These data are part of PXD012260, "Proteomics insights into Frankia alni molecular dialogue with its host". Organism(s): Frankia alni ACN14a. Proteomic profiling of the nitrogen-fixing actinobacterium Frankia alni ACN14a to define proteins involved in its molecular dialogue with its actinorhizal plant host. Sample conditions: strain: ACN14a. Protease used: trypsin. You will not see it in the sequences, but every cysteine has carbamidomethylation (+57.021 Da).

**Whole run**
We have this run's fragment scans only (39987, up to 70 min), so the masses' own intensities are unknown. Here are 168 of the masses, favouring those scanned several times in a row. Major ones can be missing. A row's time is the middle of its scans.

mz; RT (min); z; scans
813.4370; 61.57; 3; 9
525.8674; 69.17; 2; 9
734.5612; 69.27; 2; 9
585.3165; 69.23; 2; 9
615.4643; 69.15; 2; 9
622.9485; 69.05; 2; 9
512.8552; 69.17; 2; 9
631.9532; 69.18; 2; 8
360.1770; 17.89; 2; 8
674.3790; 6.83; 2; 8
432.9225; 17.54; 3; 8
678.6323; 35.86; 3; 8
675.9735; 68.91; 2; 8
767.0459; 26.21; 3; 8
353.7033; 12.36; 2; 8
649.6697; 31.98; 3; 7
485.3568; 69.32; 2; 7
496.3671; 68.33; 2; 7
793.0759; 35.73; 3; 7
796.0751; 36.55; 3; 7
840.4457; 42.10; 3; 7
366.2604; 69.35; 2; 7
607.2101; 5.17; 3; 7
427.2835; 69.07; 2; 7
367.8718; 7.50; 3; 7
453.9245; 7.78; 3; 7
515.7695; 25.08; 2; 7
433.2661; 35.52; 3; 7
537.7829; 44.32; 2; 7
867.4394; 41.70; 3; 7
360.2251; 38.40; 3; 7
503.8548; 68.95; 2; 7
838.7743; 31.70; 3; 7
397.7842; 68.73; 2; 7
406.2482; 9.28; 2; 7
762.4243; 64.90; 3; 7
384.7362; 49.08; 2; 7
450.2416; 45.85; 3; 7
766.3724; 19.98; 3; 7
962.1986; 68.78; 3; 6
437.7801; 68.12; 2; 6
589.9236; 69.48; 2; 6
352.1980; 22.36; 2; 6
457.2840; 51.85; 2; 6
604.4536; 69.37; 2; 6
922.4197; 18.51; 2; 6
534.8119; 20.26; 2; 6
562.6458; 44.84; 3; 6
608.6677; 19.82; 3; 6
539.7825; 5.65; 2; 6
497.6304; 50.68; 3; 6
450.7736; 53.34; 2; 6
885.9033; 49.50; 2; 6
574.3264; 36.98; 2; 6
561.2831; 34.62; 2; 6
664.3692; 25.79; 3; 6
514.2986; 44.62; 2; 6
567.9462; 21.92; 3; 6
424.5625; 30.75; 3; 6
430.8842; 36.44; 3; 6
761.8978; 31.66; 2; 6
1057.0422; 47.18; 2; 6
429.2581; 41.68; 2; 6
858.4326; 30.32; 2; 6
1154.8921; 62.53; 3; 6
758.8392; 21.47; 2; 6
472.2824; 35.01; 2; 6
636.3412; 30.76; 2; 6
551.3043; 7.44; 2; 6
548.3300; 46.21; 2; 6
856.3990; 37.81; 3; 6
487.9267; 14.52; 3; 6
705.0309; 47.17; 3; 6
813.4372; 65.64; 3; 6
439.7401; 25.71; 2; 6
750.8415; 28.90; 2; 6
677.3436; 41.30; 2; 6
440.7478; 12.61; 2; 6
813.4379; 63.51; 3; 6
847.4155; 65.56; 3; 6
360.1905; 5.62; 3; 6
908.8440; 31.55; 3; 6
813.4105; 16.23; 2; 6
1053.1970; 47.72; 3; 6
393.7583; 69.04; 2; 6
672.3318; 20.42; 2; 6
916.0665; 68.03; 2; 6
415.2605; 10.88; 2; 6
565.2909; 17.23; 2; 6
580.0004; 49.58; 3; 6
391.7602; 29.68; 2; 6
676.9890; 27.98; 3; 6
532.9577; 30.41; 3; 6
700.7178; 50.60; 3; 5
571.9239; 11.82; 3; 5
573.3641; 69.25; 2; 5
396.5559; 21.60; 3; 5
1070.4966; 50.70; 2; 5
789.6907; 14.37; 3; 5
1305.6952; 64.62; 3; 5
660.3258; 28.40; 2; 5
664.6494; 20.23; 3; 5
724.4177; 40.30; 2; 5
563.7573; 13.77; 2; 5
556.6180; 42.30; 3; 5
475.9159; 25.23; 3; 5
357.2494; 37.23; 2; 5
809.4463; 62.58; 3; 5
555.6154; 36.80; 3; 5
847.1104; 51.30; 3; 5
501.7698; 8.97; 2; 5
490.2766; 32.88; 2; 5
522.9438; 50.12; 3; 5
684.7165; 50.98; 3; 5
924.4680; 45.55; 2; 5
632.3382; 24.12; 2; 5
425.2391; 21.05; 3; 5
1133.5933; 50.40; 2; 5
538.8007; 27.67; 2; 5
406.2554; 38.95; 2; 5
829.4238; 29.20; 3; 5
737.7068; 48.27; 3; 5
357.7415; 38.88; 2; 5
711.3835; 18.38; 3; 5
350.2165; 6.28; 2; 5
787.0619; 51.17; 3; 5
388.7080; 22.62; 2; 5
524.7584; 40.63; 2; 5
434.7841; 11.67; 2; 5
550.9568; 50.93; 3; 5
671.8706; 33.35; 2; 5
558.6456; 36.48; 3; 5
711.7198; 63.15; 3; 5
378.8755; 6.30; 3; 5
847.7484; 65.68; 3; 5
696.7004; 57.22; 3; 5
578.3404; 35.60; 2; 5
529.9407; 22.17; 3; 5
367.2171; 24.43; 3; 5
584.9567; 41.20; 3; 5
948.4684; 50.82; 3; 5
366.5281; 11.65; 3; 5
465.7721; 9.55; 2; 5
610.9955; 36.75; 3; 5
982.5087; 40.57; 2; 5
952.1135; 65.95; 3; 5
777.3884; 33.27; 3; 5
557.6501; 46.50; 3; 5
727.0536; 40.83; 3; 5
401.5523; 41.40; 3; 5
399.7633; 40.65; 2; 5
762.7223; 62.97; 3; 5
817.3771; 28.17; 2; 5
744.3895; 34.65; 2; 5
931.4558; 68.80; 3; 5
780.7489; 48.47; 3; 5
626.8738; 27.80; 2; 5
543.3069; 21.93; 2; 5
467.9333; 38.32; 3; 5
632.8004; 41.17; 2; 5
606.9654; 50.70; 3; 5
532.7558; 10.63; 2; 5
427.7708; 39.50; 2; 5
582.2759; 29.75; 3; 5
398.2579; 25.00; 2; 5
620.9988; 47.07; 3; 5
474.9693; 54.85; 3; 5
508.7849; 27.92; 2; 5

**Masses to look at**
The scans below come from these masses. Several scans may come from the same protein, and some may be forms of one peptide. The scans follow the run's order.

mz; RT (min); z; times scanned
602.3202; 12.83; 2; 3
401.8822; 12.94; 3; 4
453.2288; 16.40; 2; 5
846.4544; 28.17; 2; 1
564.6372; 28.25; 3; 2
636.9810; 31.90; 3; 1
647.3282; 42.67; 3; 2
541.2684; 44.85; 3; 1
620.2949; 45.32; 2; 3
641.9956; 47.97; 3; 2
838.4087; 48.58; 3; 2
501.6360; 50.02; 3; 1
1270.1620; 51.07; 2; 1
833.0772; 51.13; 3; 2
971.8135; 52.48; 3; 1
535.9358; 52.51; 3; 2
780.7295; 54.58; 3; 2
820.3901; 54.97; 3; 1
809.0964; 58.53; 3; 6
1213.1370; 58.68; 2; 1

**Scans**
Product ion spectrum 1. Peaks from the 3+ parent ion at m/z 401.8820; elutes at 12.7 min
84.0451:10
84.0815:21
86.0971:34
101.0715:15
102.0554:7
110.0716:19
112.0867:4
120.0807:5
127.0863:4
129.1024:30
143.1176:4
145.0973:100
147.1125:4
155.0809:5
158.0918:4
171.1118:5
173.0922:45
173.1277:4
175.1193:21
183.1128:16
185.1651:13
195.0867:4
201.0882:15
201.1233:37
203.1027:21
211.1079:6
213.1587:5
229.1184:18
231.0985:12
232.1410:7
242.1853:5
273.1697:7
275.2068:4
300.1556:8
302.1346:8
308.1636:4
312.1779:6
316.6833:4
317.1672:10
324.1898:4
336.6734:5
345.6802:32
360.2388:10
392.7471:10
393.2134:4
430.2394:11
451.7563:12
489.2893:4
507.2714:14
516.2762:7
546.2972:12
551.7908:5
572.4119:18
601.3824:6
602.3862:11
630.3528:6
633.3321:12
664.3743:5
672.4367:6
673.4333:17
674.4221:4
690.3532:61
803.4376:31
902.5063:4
Labelled peaks: 84.05 is E-H2O immonium | 84.08 is K-NH3 immonium | 86.10 is L/I immonium | 102.06 is E immonium | 112.09 is R-NH3 immonium | 143.12 is int LG-CO | 145.10 is a2 | 155.08 is b2-H2O | 158.09 is y1-NH3 | 171.11 is int LG | 173.09 is b2 | 175.12 is y1 | 185.17 is int VL-CO | 201.09 is int AE | 201.12 is int EV-CO | 211.11 is int EV-H2O | 213.16 is int VL | 229.12 is int EV | 232.14 is y2 | 300.16 is int AEV | 302.13 is b3 | 308.16 is y6-H2O++ | 317.17 is y6++ | 336.67 is y7-H2O++ | 345.68 is y7++ | 360.24 is y3 | 393.21 is y8-H2O++ | 451.76 is y9++ | 507.27 is y10-H2O++ | 516.28 is y10++ | 546.30 is y5 | 551.79 is y11++ | 633.33 is y6 | 690.35 is y7 | 803.44 is y8 | 902.51 is y9
Peptide: TAEVLGSGEKGR
Confidence: 99%

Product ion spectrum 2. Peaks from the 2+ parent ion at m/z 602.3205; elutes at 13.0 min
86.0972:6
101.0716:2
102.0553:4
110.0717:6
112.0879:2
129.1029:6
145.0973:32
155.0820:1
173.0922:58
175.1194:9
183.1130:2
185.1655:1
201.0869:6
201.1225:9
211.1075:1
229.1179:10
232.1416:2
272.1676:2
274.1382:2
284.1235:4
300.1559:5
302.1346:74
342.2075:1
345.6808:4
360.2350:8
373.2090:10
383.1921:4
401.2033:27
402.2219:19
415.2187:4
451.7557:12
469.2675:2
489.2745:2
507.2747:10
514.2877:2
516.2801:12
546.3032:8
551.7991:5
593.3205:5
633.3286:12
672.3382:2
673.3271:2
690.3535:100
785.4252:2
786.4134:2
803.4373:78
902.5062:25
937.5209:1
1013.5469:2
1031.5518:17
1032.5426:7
The same neutral mass as scan 1, at another charge and at about the same time. Shared peaks include scan 1's y6, y7, y7++, y8, y9, y9++, y10++ and y11++.
Labelled peaks: 86.10 is L/I immonium | 102.06 is E immonium | 112.09 is R-NH3 immonium | 145.10 is a2 | 155.08 is b2-H2O | 173.09 is b2 | 175.12 is y1 | 201.09 is int AE | 201.12 is int EV-CO | 211.11 is int EV-H2O | 229.12 is int EV | 232.14 is y2 | 274.14 is a3 | 284.12 is b3-H2O | 300.16 is int AEV | 302.13 is b3 | 345.68 is y7++ | 360.24 is y3 | 373.21 is a4 | 383.19 is b4-H2O | 401.20 is b4 | 402.22 is y8++ | 451.76 is y9++ | 489.27 is y4 | 507.27 is y10-H2O++ | 514.29 is b5 | 516.28 is y10++ | 546.30 is y5 | 551.80 is y11++ | 593.32 is prec-H2O++ | 633.33 is y6 | 672.34 is y7-H2O | 673.33 is y7-NH3 | 690.35 is y7 | 785.43 is y8-H2O | 786.41 is y8-NH3 | 803.44 is y8 | 902.51 is y9 | 1013.55 is y10-H2O | 1031.55 is y10
Peptide: TAEVLGSGEKGR
Confidence: 99%

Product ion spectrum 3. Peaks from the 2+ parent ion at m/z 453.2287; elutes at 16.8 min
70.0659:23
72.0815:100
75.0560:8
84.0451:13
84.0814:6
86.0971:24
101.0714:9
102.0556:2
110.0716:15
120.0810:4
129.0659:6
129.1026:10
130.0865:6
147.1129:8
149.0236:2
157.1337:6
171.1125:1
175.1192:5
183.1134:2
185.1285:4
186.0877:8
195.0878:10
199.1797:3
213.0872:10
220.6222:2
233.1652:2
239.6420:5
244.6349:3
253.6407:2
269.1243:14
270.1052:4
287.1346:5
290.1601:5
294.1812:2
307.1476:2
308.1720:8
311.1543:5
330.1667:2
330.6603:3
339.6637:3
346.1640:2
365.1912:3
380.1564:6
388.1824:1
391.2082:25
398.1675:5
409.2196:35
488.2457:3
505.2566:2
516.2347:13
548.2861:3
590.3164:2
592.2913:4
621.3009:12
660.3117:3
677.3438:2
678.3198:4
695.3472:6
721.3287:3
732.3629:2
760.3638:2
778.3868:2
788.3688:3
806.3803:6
Labelled peaks: 84.05 is E-H2O immonium | 86.10 is L/I immonium | 102.06 is E immonium | 157.13 is a2 | 175.12 is y1 | 185.13 is b2 | 505.26 is y5 | 592.29 is y6 | 660.31 is b7 | 721.33 is y7
Peptide: LAESGMAAR
Confidence: 90%

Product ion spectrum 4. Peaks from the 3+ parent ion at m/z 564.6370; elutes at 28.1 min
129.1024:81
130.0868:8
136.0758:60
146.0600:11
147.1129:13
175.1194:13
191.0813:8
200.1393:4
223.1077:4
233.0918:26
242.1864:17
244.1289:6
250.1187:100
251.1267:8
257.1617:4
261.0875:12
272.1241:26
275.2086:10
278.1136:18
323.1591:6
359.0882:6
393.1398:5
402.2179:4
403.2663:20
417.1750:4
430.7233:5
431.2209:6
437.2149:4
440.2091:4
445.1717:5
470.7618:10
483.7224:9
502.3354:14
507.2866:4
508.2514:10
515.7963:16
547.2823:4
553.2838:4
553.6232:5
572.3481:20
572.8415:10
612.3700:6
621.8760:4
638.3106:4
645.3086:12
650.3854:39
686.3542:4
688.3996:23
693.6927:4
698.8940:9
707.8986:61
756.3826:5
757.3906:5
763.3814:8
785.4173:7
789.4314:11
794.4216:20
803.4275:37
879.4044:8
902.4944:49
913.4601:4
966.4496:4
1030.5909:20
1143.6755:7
Labelled peaks: 129.10 is y1-H2O | 130.09 is y1-NH3 | 136.08 is Y immonium | 147.11 is y1 | 200.14 is int AK | 242.19 is int LK | 250.12 is a2 | 257.16 is int GAK | 261.09 is b2-NH3 | 272.12 is int DGV | 275.21 is y2 | 278.11 is b2 | 393.14 is b3 | 402.22 is y8++ | 403.27 is y4 | 502.34 is y5 | 507.29 is y10-NH3++ | 515.80 is y10++ | 621.88 is y12++ | 650.39 is y13++ | 688.40 is y7 | 698.89 is y14-H2O++ | 707.90 is y14++ | 785.42 is y8-H2O | 789.43 is y15++ | 803.43 is y8 | 902.49 is y9 | 1030.59 is y10 | 1143.68 is y11
Peptide: NYDGVLKVDGEVGAKK
Confidence: 99%

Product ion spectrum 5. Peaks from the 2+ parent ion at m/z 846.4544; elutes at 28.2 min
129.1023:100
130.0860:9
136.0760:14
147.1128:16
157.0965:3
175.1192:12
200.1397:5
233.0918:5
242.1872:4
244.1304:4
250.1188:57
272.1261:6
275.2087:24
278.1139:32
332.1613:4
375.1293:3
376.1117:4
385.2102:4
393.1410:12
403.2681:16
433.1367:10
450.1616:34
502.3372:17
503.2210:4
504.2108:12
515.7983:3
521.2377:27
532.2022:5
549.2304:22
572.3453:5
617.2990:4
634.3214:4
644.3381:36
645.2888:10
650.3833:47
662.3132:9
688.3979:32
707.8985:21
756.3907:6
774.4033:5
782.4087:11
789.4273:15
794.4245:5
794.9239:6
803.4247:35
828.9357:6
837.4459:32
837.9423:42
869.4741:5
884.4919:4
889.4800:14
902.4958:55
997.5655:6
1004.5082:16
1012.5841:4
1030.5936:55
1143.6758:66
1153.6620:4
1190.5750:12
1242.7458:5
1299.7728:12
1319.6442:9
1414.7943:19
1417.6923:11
Same neutral mass as scan 4, at another charge and at about the same time. Shared peaks include scan 4's y8, y9, y10, y10++, y11, y13++, y14++ and y15++.
Labelled peaks: 129.10 is y1-H2O | 130.09 is y1-NH3 | 136.08 is Y immonium | 147.11 is y1 | 157.10 is int GV | 200.14 is int AK | 242.19 is int LK | 250.12 is a2 | 272.13 is int DGV | 275.21 is y2 | 278.11 is b2 | 375.13 is b3-H2O | 376.11 is b3-NH3 | 385.21 is int DGVL | 393.14 is b3 | 403.27 is y4 | 433.14 is b4-NH3 | 450.16 is b4 | 502.34 is y5 | 515.80 is y10++ | 521.24 is a5 | 532.20 is b5-NH3 | 549.23 is b5 | 572.35 is y11++ | 634.32 is a6 | 645.29 is b6-NH3 | 650.38 is y13++ | 662.31 is b6 | 688.40 is y7 | 707.90 is y14++ | 789.43 is y15++ | 803.42 is y8 | 837.45 is prec-H2O++ | 837.94 is prec-NH3++ | 884.49 is y9-H2O | 889.48 is b8 | 902.50 is y9 | 1004.51 is b9 | 1012.58 is y10-H2O | 1030.59 is y10 | 1143.68 is y11 | 1190.58 is b11 | 1242.75 is y12 | 1299.77 is y13 | 1414.79 is y14 | 1417.69 is b14
Peptide: NYDGVLKVDGEVGAKK
Confidence: 99%

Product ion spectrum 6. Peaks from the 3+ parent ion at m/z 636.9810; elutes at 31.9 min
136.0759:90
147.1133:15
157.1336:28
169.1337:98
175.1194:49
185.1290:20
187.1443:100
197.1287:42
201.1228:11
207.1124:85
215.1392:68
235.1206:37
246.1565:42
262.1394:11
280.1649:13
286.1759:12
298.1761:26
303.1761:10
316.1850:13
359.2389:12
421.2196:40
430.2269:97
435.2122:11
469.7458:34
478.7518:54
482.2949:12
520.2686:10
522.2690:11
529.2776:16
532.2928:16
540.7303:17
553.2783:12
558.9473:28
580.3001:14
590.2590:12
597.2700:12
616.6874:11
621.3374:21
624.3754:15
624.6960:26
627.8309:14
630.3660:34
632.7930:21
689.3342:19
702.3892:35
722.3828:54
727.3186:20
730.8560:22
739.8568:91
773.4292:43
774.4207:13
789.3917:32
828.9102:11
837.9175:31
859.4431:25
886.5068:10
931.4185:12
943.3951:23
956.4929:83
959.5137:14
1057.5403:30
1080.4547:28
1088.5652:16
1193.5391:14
Labelled peaks: 136.08 is Y immonium | 147.11 is y1 | 207.11 is a2 | 262.14 is y2 | 280.16 is int PVT-H2O | 286.18 is int TIA | 298.18 is int PVT | 430.23 is y4 | 482.29 is int PVTIA | 540.73 is y9++ | 558.95 is y15+++ | 590.26 is y5 | 597.27 is y10++ | 632.79 is y11++ | 689.33 is y12++ | 727.32 is y6 | 730.86 is y13-H2O++ | 739.86 is y13++ | 789.39 is y14++ | 828.91 is y15-H2O++ | 837.92 is y15++ | 943.40 is y8 | 1080.45 is y9 | 1193.54 is y10
Peptide: AYPVTIALHTDHCPADK
Confidence: 99%
Probable second peptide in the scan: TITPHTVFEAR (2+, m/z 636.34): 175.12 is y1 | 215.14 is b2 | 246.16 is y2 | 316.19 is b3 | 522.27 is y4 | 621.34 is y5 | 722.38 is y6 | 859.44 is y7 | 956.49 is y8 | 1057.54 is y9

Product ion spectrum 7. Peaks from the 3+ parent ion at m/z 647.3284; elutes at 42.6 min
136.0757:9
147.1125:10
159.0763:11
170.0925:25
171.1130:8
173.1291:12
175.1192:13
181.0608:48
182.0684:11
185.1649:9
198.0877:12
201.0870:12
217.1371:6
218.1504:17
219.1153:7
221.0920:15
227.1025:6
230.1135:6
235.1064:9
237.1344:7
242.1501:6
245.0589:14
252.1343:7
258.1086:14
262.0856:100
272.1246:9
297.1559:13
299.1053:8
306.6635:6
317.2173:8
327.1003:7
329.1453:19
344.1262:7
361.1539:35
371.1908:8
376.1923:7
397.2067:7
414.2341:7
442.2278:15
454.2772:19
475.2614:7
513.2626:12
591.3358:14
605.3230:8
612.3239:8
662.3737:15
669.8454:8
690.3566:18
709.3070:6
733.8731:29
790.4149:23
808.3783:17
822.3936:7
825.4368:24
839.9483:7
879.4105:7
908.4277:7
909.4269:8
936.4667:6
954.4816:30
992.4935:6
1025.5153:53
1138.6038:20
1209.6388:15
Labelled peaks: 136.08 is Y immonium | 147.11 is y1 | 171.11 is int LG | 198.09 is b2-CH4SO | 201.09 is int AE | 218.15 is y2 | 235.11 is int YA | 237.13 is int HV | 242.15 is int LGA | 245.06 is b2-NH3 | 258.11 is int GAE | 262.09 is b2 | 272.12 is int AEA | 297.16 is b3-CH4SO | 317.22 is y3 | 329.15 is int GAEA | 344.13 is b3-NH3 | 361.15 is b3 | 371.19 is int LGAE | 454.28 is y4 | 513.26 is y9++ | 591.34 is y5 | 605.32 is y11++ | 662.37 is y6 | 669.85 is y12++ | 733.87 is y14++ | 790.41 is y15++ | 825.44 is y7 | 839.95 is y16++ | 936.47 is y8-H2O | 954.48 is y8 | 1025.52 is y9 | 1138.60 is y10 | 1209.64 is y11
Peptide: NM[Oxidation]VLGAEALAEYAHHVAK
Confidence: 99%

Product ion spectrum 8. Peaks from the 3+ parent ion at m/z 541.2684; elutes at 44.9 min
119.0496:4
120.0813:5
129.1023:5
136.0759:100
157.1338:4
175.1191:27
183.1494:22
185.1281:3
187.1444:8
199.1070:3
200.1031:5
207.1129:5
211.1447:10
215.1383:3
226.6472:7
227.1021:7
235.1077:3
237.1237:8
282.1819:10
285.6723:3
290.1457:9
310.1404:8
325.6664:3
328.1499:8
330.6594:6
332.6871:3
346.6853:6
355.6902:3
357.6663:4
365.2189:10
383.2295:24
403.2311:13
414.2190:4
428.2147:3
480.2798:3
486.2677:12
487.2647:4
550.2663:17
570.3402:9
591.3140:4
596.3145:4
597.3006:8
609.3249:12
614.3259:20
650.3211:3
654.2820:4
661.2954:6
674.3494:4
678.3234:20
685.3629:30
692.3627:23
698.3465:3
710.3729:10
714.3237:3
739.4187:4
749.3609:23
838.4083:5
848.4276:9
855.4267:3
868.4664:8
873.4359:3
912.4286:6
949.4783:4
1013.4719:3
Labelled peaks: 136.08 is Y immonium | 157.13 is int IA-CO | 175.12 is y1 | 183.15 is a2 | 185.13 is int IA | 199.11 is int TP | 200.10 is int AQ | 207.11 is int YA-CO | 211.14 is b2 | 227.10 is int PE | 235.11 is int YA | 282.18 is b3 | 290.15 is y2 | 310.14 is int TPE-H2O | 328.15 is int TPE | 330.66 is y5-H2O++ | 365.22 is b4-H2O | 383.23 is b4 | 403.23 is y3 | 480.28 is b5 | 486.27 is y4-CH4SO | 550.27 is y4 | 591.31 is b6-H2O | 609.32 is b6 | 614.33 is y5-CH4SO | 661.30 is y5-NH3 | 678.32 is y5 | 685.36 is y6-CH4SO | 692.36 is b7-H2O | 710.37 is b7 | 749.36 is y6 | 848.43 is y7-CH4SO | 855.43 is b8-H2O | 873.44 is b8 | 912.43 is y7 | 949.48 is y8-CH4SO | 1013.47 is y8
Peptide: PIATPETYAQM[Oxidation]LDR
Confidence: 99%

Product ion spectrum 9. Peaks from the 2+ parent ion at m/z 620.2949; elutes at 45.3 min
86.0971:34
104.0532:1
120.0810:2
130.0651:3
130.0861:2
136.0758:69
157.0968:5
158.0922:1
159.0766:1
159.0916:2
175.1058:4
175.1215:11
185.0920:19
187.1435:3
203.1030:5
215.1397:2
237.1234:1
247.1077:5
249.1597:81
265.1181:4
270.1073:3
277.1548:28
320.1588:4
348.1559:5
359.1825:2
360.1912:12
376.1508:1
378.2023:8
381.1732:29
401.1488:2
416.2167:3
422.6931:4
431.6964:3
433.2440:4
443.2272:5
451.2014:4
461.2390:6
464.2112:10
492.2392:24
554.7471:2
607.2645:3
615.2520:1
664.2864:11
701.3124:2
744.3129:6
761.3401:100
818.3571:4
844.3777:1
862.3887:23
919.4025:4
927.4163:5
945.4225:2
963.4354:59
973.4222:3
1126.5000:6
Labelled peaks: 86.10 is L/I immonium | 104.05 is M immonium | 136.08 is Y immonium | 158.09 is y1-NH3 | 159.09 is W immonium | 175.11 is int TT-CO | 175.12 is y1 | 185.09 is int TT-H2O | 203.10 is int TT | 237.12 is int YT-CO | 247.11 is int YT-H2O | 249.16 is a2 | 265.12 is int YT | 270.11 is int PGD | 277.15 is b2 | 360.19 is b3-H2O | 378.20 is b3 | 381.17 is y6++ | 401.15 is int PGDM | 422.69 is y7-H2O++ | 431.70 is y7++ | 461.24 is b4-H2O | 492.24 is y3 | 554.75 is y9-H2O++ | 607.26 is y4 | 664.29 is y5 | 744.31 is y6-NH3 | 761.34 is y6 | 844.38 is y7-H2O | 862.39 is y7 | 945.42 is y8-H2O | 963.44 is y8 | 1126.50 is y9
Peptide: LYTTPGDMWR
Confidence: 99%

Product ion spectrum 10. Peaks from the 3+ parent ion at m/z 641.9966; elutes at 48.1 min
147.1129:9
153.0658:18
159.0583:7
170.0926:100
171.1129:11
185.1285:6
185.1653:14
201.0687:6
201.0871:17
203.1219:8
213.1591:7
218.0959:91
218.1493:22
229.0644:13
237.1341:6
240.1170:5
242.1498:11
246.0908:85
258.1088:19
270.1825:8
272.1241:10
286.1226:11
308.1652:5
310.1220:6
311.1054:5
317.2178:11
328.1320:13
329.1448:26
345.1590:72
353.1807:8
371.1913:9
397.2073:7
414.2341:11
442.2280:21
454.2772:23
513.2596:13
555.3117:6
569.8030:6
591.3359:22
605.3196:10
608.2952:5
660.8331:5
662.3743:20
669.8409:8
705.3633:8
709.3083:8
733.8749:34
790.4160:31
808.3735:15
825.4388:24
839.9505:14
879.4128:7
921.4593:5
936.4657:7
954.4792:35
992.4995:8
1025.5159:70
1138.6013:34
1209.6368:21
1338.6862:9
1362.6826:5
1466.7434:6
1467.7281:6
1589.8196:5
Against scan 7, the neutral mass is about 16.00 Da lighter. The peaks in common include that scan's y9++, y10, y11, y11++, y12++, y14++, y15++ and y16++. Shifted by that mass: scan 7's b2 to 246.09, b3 to 345.16.
Labelled peaks: 147.11 is y1 | 171.11 is int LG | 185.13 is int AL | 185.17 is int VL-CO | 201.09 is int AE | 213.16 is int VL | 218.10 is a2 | 218.15 is y2 | 229.06 is b2-NH3 | 237.13 is int HV | 242.15 is int LGA | 246.09 is b2 | 258.11 is int GAE | 270.18 is int VLG | 272.12 is int AEA | 317.22 is y3 | 328.13 is b3-NH3 | 329.14 is int GAEA | 345.16 is b3 | 371.19 is int LGAE | 454.28 is y4 | 513.26 is y9++ | 569.80 is y10++ | 591.34 is y5 | 605.32 is y11++ | 660.83 is y12-H2O++ | 662.37 is y6 | 669.84 is y12++ | 705.36 is y13++ | 733.87 is y14++ | 790.42 is y15++ | 825.44 is y7 | 839.95 is y16++ | 936.47 is y8-H2O | 954.48 is y8 | 1025.52 is y9 | 1138.60 is y10 | 1209.64 is y11 | 1338.69 is y12 | 1466.74 is y14
Peptide: NMVLGAEALAEYAHHVAK
Confidence: 99%

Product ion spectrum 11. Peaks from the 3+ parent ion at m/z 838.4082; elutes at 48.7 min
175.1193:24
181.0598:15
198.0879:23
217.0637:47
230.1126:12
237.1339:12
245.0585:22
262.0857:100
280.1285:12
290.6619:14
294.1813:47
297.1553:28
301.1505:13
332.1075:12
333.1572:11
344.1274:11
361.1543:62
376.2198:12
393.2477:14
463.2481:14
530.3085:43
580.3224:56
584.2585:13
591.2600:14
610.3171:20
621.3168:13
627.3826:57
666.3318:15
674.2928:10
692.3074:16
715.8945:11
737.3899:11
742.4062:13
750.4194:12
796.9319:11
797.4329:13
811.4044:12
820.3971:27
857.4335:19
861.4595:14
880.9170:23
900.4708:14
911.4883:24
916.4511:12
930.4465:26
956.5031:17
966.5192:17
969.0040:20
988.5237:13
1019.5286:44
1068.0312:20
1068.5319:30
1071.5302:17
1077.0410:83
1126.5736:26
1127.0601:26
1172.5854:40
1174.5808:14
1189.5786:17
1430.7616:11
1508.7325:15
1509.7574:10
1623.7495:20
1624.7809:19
Labelled peaks: 198.09 is b2-CH4SO | 230.11 is int TQ | 237.13 is int HV | 245.06 is b2-NH3 | 262.09 is b2 | 294.18 is y2 | 297.16 is b3-CH4SO | 332.11 is int DTD | 333.16 is a3 | 344.13 is b3-NH3 | 361.15 is b3 | 376.22 is y3-NH3 | 393.25 is y3 | 530.31 is y4 | 796.93 is y13++ | 797.43 is y13++ iso1 | 911.49 is y15++ | 969.00 is y16++ | 1019.53 is y17++ | 1068.03 is y18-H2O++ | 1068.53 is y18-NH3++ | 1077.04 is y18++ | 1126.57 is y19++ | 1174.58 is y20-H2O++
Peptide: M[Oxidation]NVDTDTQYAFTRPIVDHVFK
Confidence: 90%
Probable second peptide in the scan: DSGHKVLYVQNVTDVDDPLLER (3+, m/z 838.09): 175.12 is y1 | 627.38 is y5 | 737.39 is b7 | 742.41 is y6 | 857.43 is y7 | 956.50 is y8 | 1071.53 is y9 | 1172.59 is y10

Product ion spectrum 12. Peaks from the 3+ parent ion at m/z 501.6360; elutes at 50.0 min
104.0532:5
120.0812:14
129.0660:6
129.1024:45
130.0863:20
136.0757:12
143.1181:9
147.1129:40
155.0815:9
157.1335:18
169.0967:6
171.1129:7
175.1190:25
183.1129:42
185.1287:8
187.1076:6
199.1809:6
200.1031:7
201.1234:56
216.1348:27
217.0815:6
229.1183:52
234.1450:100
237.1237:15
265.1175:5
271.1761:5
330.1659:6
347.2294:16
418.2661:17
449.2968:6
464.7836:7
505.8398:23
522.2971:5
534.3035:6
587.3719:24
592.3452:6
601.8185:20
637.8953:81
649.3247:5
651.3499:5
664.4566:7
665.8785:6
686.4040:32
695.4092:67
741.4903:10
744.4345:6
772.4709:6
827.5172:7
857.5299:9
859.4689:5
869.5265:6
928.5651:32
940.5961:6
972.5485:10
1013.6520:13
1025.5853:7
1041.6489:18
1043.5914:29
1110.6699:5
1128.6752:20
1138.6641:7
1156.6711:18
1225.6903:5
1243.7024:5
Labelled peaks: 129.10 is y1-H2O | 130.09 is y1-NH3 | 136.08 is Y immonium | 147.11 is y1 | 157.13 is int IA-CO | 185.13 is int IA | 201.12 is a2 | 216.13 is y2-H2O | 217.08 is int DT | 229.12 is b2 | 234.15 is y2 | 237.12 is int TY-CO | 265.12 is int TY | 330.17 is b3 | 347.23 is y3 | 418.27 is y4 | 449.30 is y8++ | 505.84 is y9++ | 534.30 is int TYIR | 587.37 is y10++ | 637.90 is y11++ | 686.40 is y12-H2O++ | 695.41 is y12++ | 741.49 is y7 | 859.47 is b7 | 972.55 is b8 | 1128.68 is a10 | 1138.66 is b10-H2O | 1156.67 is b10
Peptide: LDTYIRPLIAISK
Confidence: 99%

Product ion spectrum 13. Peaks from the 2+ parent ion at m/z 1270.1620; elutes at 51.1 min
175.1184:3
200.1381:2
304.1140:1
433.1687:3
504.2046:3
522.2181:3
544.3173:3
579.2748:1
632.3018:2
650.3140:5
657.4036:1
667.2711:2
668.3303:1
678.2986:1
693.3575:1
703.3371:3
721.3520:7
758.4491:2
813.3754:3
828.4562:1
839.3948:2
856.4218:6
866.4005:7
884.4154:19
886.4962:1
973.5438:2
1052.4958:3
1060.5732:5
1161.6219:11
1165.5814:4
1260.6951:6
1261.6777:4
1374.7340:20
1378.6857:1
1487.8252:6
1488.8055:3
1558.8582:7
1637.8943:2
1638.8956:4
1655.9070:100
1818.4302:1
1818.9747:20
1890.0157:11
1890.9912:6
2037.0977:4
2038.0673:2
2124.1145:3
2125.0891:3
Labelled peaks: 175.12 is y1 | 200.14 is b2 | 304.11 is int SES | 544.32 is y5 | 632.30 is b6-H2O | 650.31 is b6 | 657.40 is y6 | 693.36 is a7 | 703.34 is b7-H2O | 721.35 is b7 | 758.45 is y7 | 828.46 is y16++ | 856.42 is a8 | 866.40 is b8-H2O | 884.42 is b8 | 886.50 is y8 | 973.54 is y9 | 1052.50 is b10 | 1060.57 is y10 | 1161.62 is y11 | 1165.58 is b11 | 1260.70 is y12 | 1374.73 is y13 | 1378.69 is b13 | 1487.83 is y14 | 1558.86 is y15 | 1637.89 is y16-H2O | 1638.90 is y16-NH3 | 1655.91 is y16 | 1818.97 is y17 | 1890.02 is y18 | 2037.10 is y19 | 2124.11 is y20
Peptide: AKSESFAYPAINVTSSQTLNAALR
Confidence: 99%

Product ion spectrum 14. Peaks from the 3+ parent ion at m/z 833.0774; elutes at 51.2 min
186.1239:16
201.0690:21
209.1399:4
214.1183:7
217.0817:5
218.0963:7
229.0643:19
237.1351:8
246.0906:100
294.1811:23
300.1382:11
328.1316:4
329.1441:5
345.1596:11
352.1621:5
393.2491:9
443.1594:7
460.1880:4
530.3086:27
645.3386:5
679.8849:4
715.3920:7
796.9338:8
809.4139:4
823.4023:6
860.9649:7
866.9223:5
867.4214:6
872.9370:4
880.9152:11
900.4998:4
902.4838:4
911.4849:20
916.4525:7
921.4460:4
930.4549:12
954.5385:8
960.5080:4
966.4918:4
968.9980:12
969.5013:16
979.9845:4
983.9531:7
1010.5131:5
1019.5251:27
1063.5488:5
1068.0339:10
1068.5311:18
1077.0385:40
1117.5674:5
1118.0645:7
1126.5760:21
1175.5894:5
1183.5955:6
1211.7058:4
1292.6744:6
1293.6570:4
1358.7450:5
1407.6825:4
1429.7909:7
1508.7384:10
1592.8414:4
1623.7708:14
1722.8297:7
Against scan 11, this peptide measures about 15.99 Da lighter. The peaks in common include scan 11's y3, y4, y13++, y15++, y16++, y17++, y18++ and y19++. Moved by the same mass: scan 11's b2 to 246.09, b3 to 345.16.
Labelled peaks: 186.12 is int NV-CO | 209.14 is int HV-CO | 214.12 is int NV | 217.08 is int DT | 218.10 is a2 | 229.06 is b2-NH3 | 237.14 is int HV | 246.09 is b2 | 294.18 is y2 | 328.13 is b3-NH3 | 329.14 is int NVD | 345.16 is b3 | 352.16 is int VDH | 393.25 is y3 | 443.16 is b4-NH3 | 460.19 is b4 | 530.31 is y4 | 645.34 is y5 | 679.88 is y11++ | 715.39 is y12++ | 796.93 is y13++ | 860.96 is y14++ | 902.48 is y15-H2O++ | 911.48 is y15++ | 954.54 is y8 | 969.00 is y16++ | 969.50 is y16++ iso1 | 1010.51 is y17-H2O++ | 1019.53 is y17++ | 1068.03 is y18-H2O++ | 1068.53 is y18-NH3++ | 1077.04 is y18++ | 1117.57 is y19-H2O++ | 1118.06 is y19-NH3++ | 1126.58 is y19++ | 1183.60 is y20++ | 1211.71 is y10 | 1358.75 is y11 | 1429.79 is y12 | 1592.84 is y13
Peptide: MNVDTDTQYAFTRPIVDHVFK
Confidence: 99%

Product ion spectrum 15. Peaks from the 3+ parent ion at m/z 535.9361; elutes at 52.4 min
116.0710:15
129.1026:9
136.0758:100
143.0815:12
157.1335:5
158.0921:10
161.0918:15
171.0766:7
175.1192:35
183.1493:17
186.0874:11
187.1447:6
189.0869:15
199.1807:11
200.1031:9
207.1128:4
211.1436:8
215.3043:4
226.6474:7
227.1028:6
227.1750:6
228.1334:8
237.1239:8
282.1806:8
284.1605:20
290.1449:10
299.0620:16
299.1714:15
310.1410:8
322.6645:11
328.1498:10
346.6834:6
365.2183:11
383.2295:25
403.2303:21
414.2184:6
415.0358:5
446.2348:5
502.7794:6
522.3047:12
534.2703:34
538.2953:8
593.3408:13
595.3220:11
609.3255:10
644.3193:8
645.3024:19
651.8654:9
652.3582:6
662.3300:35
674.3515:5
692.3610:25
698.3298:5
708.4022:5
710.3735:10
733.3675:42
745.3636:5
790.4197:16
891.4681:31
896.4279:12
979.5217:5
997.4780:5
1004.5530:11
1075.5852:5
Relative to scan 8, this peptide measures about 16.00 Da lighter. The peaks in common include that scan's b2, b3, b4, b6, b7, y1, y2 and y3. Shifted by that mass: scan 8's y4 to 534.27, y5 to 662.33, y6 to 733.37, y7 to 896.43, y8 to 997.48.
Labelled peaks: 136.08 is Y immonium | 158.09 is y1-NH3 | 175.12 is y1 | 183.15 is a2 | 200.10 is int AQ | 211.14 is b2 | 227.10 is int PE | 282.18 is b3 | 290.14 is y2 | 310.14 is int TPE-H2O | 322.66 is y5-H2O++ | 328.15 is int TPE | 365.22 is b4-H2O | 383.23 is b4 | 403.23 is y3 | 534.27 is y4 | 609.33 is b6 | 644.32 is y5-H2O | 645.30 is y5-NH3 | 662.33 is y5 | 692.36 is b7-H2O | 698.33 is y12++ | 710.37 is b7 | 733.37 is y6 | 896.43 is y7 | 997.48 is y8
Peptide: PIATPETYAQMLDR
Confidence: 99%

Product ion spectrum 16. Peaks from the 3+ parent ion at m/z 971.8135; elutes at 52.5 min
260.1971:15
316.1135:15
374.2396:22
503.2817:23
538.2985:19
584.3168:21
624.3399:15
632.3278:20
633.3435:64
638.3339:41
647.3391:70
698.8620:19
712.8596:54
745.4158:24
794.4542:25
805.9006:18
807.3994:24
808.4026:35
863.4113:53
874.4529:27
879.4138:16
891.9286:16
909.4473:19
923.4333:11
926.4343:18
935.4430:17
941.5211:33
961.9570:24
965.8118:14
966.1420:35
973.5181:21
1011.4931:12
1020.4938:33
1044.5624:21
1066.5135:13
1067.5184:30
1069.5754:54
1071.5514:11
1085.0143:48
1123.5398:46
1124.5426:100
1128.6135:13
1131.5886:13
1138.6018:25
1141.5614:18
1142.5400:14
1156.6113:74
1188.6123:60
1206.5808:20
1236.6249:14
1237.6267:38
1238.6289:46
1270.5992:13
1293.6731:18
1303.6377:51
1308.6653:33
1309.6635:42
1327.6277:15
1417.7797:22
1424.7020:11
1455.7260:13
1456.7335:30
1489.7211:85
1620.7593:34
Labelled peaks: 260.20 is y2 | 374.24 is y3 | 503.28 is y4 | 584.32 is b6 | 632.33 is y5 | 638.33 is b12-H2O++ | 647.34 is b12++ | 712.86 is b13++ | 745.42 is y6 | 794.45 is b8 | 805.90 is b14++ | 863.41 is b15++ | 874.45 is y7 | 879.41 is y15++ | 891.93 is b16++ | 926.43 is b17-H2O++ | 935.44 is b17++ | 941.52 is b9 | 961.96 is b18-H2O++ | 965.81 is prec-H2O+++ | 966.14 is prec-NH3+++ | 973.52 is y8 | 1011.49 is b19-H2O++ | 1020.49 is b19++ | 1044.56 is y9 | 1069.58 is b10 | 1085.01 is b20++ | 1128.61 is a11 | 1131.59 is y10 | 1138.60 is b11-H2O | 1141.56 is b21++ | 1156.61 is b11 | 1188.61 is y11 | 1270.60 is b23++ | 1293.67 is b12 | 1303.64 is y12 | 1327.63 is b24++ | 1424.70 is b13 | 1489.72 is y13 | 1620.76 is y14
Peptide: VAAGREPLFQSHMWDGSAVELEENLK
Confidence: 99%
Probable second peptide in the scan: VADEAFALGGTTPGDSYLR (2+, m/z 970.47): 538.30 is y4 | 807.40 is y7 | 1066.51 is y10 | 1123.54 is y11 | 1236.62 is y12

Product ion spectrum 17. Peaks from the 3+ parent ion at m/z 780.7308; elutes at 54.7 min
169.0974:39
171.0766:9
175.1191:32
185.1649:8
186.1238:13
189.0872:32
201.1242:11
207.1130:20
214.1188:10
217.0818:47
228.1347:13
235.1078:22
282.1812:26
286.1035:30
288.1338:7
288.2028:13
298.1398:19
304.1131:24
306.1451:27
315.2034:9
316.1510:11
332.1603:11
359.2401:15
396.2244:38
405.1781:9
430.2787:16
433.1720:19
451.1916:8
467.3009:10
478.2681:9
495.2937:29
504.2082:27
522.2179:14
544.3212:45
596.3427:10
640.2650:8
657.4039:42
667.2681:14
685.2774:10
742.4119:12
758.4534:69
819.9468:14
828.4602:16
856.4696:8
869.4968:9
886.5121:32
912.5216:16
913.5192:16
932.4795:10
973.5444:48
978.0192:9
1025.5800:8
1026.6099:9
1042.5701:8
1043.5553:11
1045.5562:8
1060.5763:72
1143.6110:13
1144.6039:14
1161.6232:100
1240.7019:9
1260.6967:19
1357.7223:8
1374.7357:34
Relative to scan 13, the neutral mass is about 199.14 Da lighter. Shared peaks include that scan's y7, y8, y9, y10, y11, y12, y13 and y16++. Moved by the same mass: scan 13's b7 to 522.22 (b5 here), b8 to 685.28 (b6 here).
Labelled peaks: 169.10 is int PA | 175.12 is y1 | 186.12 is int NV-CO | 189.09 is a2 | 201.12 is int VT | 207.11 is int SF-CO | 214.12 is int NV | 217.08 is b2 | 228.13 is int IN | 235.11 is int SF | 282.18 is int PAI | 286.10 is b3-H2O | 288.13 is int SFA-H2O | 288.20 is y2 | 304.11 is b3 | 306.15 is int SFA | 332.16 is int AYP | 359.24 is y3 | 396.22 is int PAIN | 430.28 is y4 | 433.17 is b4-H2O | 478.27 is y9-H2O++ | 495.29 is int PAINV | 504.21 is b5-H2O | 522.22 is b5 | 544.32 is y5 | 596.34 is int PAINVT | 657.40 is y6 | 667.27 is b6-H2O | 685.28 is b6 | 758.45 is y7 | 819.95 is y16-NH3++ | 828.46 is y16++ | 886.51 is y8 | 973.54 is y9 | 1042.57 is y10-H2O | 1043.56 is y10-NH3 | 1060.58 is y10 | 1143.61 is y11-H2O | 1144.60 is y11-NH3 | 1161.62 is y11 | 1260.70 is y12 | 1374.74 is y13
Peptide: SESFAYPAINVTSSQTLNAALR
Confidence: 99%

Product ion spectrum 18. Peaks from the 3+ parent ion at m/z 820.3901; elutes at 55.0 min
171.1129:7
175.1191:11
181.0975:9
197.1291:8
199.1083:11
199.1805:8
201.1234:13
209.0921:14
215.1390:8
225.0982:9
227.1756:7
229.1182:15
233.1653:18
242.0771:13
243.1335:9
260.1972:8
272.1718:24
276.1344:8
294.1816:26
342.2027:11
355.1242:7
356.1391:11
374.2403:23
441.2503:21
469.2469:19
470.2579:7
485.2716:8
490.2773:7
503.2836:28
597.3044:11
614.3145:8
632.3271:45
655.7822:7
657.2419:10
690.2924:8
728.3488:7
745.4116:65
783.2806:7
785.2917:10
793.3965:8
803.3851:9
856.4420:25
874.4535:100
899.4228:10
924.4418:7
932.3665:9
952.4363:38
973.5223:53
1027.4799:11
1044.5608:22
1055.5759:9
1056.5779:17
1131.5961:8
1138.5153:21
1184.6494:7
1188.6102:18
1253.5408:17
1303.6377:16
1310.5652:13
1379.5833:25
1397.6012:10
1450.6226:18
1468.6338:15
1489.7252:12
Against scan 16, the neutral mass is about 454.27 Da lighter. The peaks in common include that scan's y6, y7, y8, y9, y10, y11, y12 and y13.
Labelled peaks: 171.11 is int AV | 199.11 is a2 | 201.12 is int VE-CO | 209.09 is b2-H2O | 215.14 is int EL-CO | 225.10 is int SH | 229.12 is int VE | 243.13 is int EL | 260.20 is y2 | 276.13 is int FQ | 342.20 is int VEL | 356.14 is int SHM | 374.24 is y3 | 469.25 is b4-H2O | 485.27 is y4-H2O | 503.28 is y4 | 597.30 is b5-H2O | 614.31 is y5-H2O | 632.33 is y5 | 655.78 is b11-H2O++ | 745.41 is y6 | 856.44 is y7-H2O | 874.45 is y7 | 952.44 is b8-H2O | 973.52 is y8 | 1044.56 is y9 | 1131.60 is y10 | 1138.52 is b9-H2O | 1188.61 is y11 | 1253.54 is b10-H2O | 1303.64 is y12 | 1310.57 is b11-H2O | 1397.60 is b12-H2O | 1468.63 is b13-H2O | 1489.73 is y13
Peptide: EPLFQSHMWDGSAVELEENLK
Confidence: 99%

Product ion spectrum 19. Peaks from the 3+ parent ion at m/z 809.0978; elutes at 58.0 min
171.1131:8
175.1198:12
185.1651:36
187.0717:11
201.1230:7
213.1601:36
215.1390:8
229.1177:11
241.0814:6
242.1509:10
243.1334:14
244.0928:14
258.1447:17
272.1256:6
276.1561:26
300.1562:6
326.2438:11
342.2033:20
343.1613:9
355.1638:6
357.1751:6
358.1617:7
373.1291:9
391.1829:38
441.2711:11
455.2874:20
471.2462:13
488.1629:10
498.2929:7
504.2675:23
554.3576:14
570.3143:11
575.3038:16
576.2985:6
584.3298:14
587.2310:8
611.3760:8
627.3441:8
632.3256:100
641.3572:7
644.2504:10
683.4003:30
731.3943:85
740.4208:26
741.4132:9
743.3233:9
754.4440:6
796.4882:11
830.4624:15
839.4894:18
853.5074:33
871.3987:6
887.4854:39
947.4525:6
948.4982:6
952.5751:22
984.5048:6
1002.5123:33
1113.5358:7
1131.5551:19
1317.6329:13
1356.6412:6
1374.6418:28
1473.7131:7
Labelled peaks: 171.11 is int IG | 185.17 is a2 | 187.07 is int GE | 201.12 is int EV-CO | 213.16 is b2 | 215.14 is int LE-CO | 229.12 is int EV | 242.15 is int GAI | 243.13 is int LE | 244.09 is int GGE | 258.14 is y2-H2O | 272.13 is int DGV | 276.16 is y2 | 300.16 is int EIG | 326.24 is b3 | 342.20 is int VLE | 343.16 is int VGGE | 357.18 is int GAID | 358.16 is int EVE | 391.18 is y3 | 441.27 is int VLEV | 455.29 is b4 | 471.25 is int LEVE | 504.27 is y4 | 554.36 is b5 | 575.30 is y5 | 632.33 is y6 | 683.40 is b6 | 731.39 is y7 | 796.49 is b7 | 830.46 is y8 | 853.51 is b8 | 887.49 is y9 | 952.58 is b9 | 984.50 is y10-H2O | 1002.51 is y10 | 1113.54 is y11-H2O | 1131.56 is y11 | 1356.64 is y14-H2O | 1374.64 is y14 | 1473.71 is y15
Peptide: IVLEVEIGVVGGEEDGVVGAIDEK
Confidence: 99%

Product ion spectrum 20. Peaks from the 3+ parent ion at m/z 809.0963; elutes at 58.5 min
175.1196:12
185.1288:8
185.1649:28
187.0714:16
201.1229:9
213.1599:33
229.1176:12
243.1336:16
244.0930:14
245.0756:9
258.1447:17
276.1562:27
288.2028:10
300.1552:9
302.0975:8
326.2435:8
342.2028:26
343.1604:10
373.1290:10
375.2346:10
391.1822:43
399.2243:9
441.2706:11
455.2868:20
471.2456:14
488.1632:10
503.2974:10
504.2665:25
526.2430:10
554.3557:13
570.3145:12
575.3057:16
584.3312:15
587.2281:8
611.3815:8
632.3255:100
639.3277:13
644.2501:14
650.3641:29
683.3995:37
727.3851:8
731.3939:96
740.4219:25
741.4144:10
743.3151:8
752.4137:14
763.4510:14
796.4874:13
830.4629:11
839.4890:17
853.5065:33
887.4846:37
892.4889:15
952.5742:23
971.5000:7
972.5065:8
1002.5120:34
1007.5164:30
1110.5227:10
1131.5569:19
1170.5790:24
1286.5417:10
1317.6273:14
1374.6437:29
The same precursor as scan 19 and at about the same time. Recurring here: scan 19's y5, y6, y7, y8, y9, y10, y11 and y14.
Labelled peaks: 185.13 is int AI | 185.16 is a2 | 187.07 is int GE | 201.12 is int EV-CO | 213.16 is b2 | 229.12 is int EV | 243.13 is int LE | 244.09 is int GGE | 245.08 is int ED | 258.14 is y2-H2O | 276.16 is y2 | 300.16 is int EIG | 302.10 is int EDG | 326.24 is b3 | 342.20 is int VLE | 343.16 is int VGGE | 391.18 is y3 | 399.22 is int VEIG | 441.27 is int VLEV | 455.29 is b4 | 471.25 is int LEVE | 504.27 is y4 | 554.36 is b5 | 575.31 is y5 | 632.33 is y6 | 683.40 is b6 | 731.39 is y7 | 796.49 is b7 | 830.46 is y8 | 853.51 is b8 | 887.48 is y9 | 952.57 is b9 | 1002.51 is y10 | 1131.56 is y11 | 1317.63 is y13 | 1374.64 is y14
Peptide: IVLEVEIGVVGGEEDGVVGAIDEK
Confidence: 99%

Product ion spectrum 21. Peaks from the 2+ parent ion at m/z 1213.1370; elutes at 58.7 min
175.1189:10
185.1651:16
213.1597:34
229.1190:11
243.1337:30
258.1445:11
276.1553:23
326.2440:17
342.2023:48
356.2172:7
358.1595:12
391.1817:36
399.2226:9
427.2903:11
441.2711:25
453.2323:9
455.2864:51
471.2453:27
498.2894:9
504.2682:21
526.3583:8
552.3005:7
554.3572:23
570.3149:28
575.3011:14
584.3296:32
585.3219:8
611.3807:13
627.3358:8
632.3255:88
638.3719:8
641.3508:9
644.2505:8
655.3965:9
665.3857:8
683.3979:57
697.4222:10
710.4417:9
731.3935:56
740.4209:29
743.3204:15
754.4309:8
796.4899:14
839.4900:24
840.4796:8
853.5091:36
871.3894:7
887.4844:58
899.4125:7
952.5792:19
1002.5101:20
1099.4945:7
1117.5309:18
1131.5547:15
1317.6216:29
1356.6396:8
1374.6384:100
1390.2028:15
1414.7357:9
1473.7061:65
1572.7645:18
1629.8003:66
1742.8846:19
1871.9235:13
Same neutral mass as scan 20, at another charge and at about the same time. Shared peaks include that scan's y5, y6, y7, y9, y10, y11, y13 and y14.
Labelled peaks: 185.17 is a2 | 213.16 is b2 | 229.12 is int EV | 243.13 is int LE | 258.14 is y2-H2O | 276.16 is y2 | 326.24 is b3 | 342.20 is int VLE | 358.16 is int EVE | 391.18 is y3 | 399.22 is int VEIG | 427.29 is a4 | 441.27 is int VLEV | 455.29 is b4 | 471.25 is int LEVE | 504.27 is y4 | 526.36 is a5 | 554.36 is b5 | 575.30 is y5 | 632.33 is y6 | 665.39 is b6-H2O | 683.40 is b6 | 731.39 is y7 | 853.51 is b8 | 887.48 is y9 | 952.58 is b9 | 1002.51 is y10 | 1131.55 is y11 | 1317.62 is y13 | 1356.64 is y14-H2O | 1374.64 is y14 | 1473.71 is y15 | 1572.76 is y16 | 1629.80 is y17 | 1742.88 is y18 | 1871.92 is y19
Peptide: IVLEVEIGVVGGEEDGVVGAIDEK
Confidence: 99%

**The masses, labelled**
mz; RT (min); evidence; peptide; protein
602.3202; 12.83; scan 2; TAEVLGSGEKGR; fbaA
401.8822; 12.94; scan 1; TAEVLGSGEKGR; fbaA
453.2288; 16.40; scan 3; LAESGMAAR; fbaA
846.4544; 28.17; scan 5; NYDGVLKVDGEVGAKK; fbaA
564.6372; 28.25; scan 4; NYDGVLKVDGEVGAKK; fbaA
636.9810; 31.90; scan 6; AYPVTIALHTDHCPADK; fbaA
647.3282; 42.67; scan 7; NM[Oxidation]VLGAEALAEYAHHVAK; fbaA
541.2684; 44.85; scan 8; PIATPETYAQM[Oxidation]LDR; fbaA
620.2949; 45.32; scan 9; LYTTPGDMWR; fbaA
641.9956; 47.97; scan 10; NMVLGAEALAEYAHHVAK; fbaA
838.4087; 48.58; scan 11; M[Oxidation]NVDTDTQYAFTRPIVDHVFK; fbaA
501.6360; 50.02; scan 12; LDTYIRPLIAISK; fbaA
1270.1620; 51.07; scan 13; AKSESFAYPAINVTSSQTLNAALR; fbaA
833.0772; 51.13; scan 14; MNVDTDTQYAFTRPIVDHVFK; fbaA
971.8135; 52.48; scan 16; VAAGREPLFQSHMWDGSAVELEENLK; fbaA
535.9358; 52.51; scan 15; PIATPETYAQMLDR; fbaA
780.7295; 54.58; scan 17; SESFAYPAINVTSSQTLNAALR; fbaA
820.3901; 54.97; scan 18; EPLFQSHMWDGSAVELEENLK; fbaA
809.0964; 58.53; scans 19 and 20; IVLEVEIGVVGGEEDGVVGAIDEK; fbaA
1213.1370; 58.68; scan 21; IVLEVEIGVVGGEEDGVVGAIDEK; fbaA

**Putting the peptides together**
- Scans 1, 2, 3, 4, 5, 6, 7, 8, 9, 10, 11, 12, 13, 14, 15, 16, 17, 18, 19, 20 and 21: 14 peptides of Fructose-bisphosphate aldolase (fbaA, Q0RBA8). These scans cover residues 2-39, 67-114, 117-142, 156-201, 273-309 and 319-327 of its 345 residues.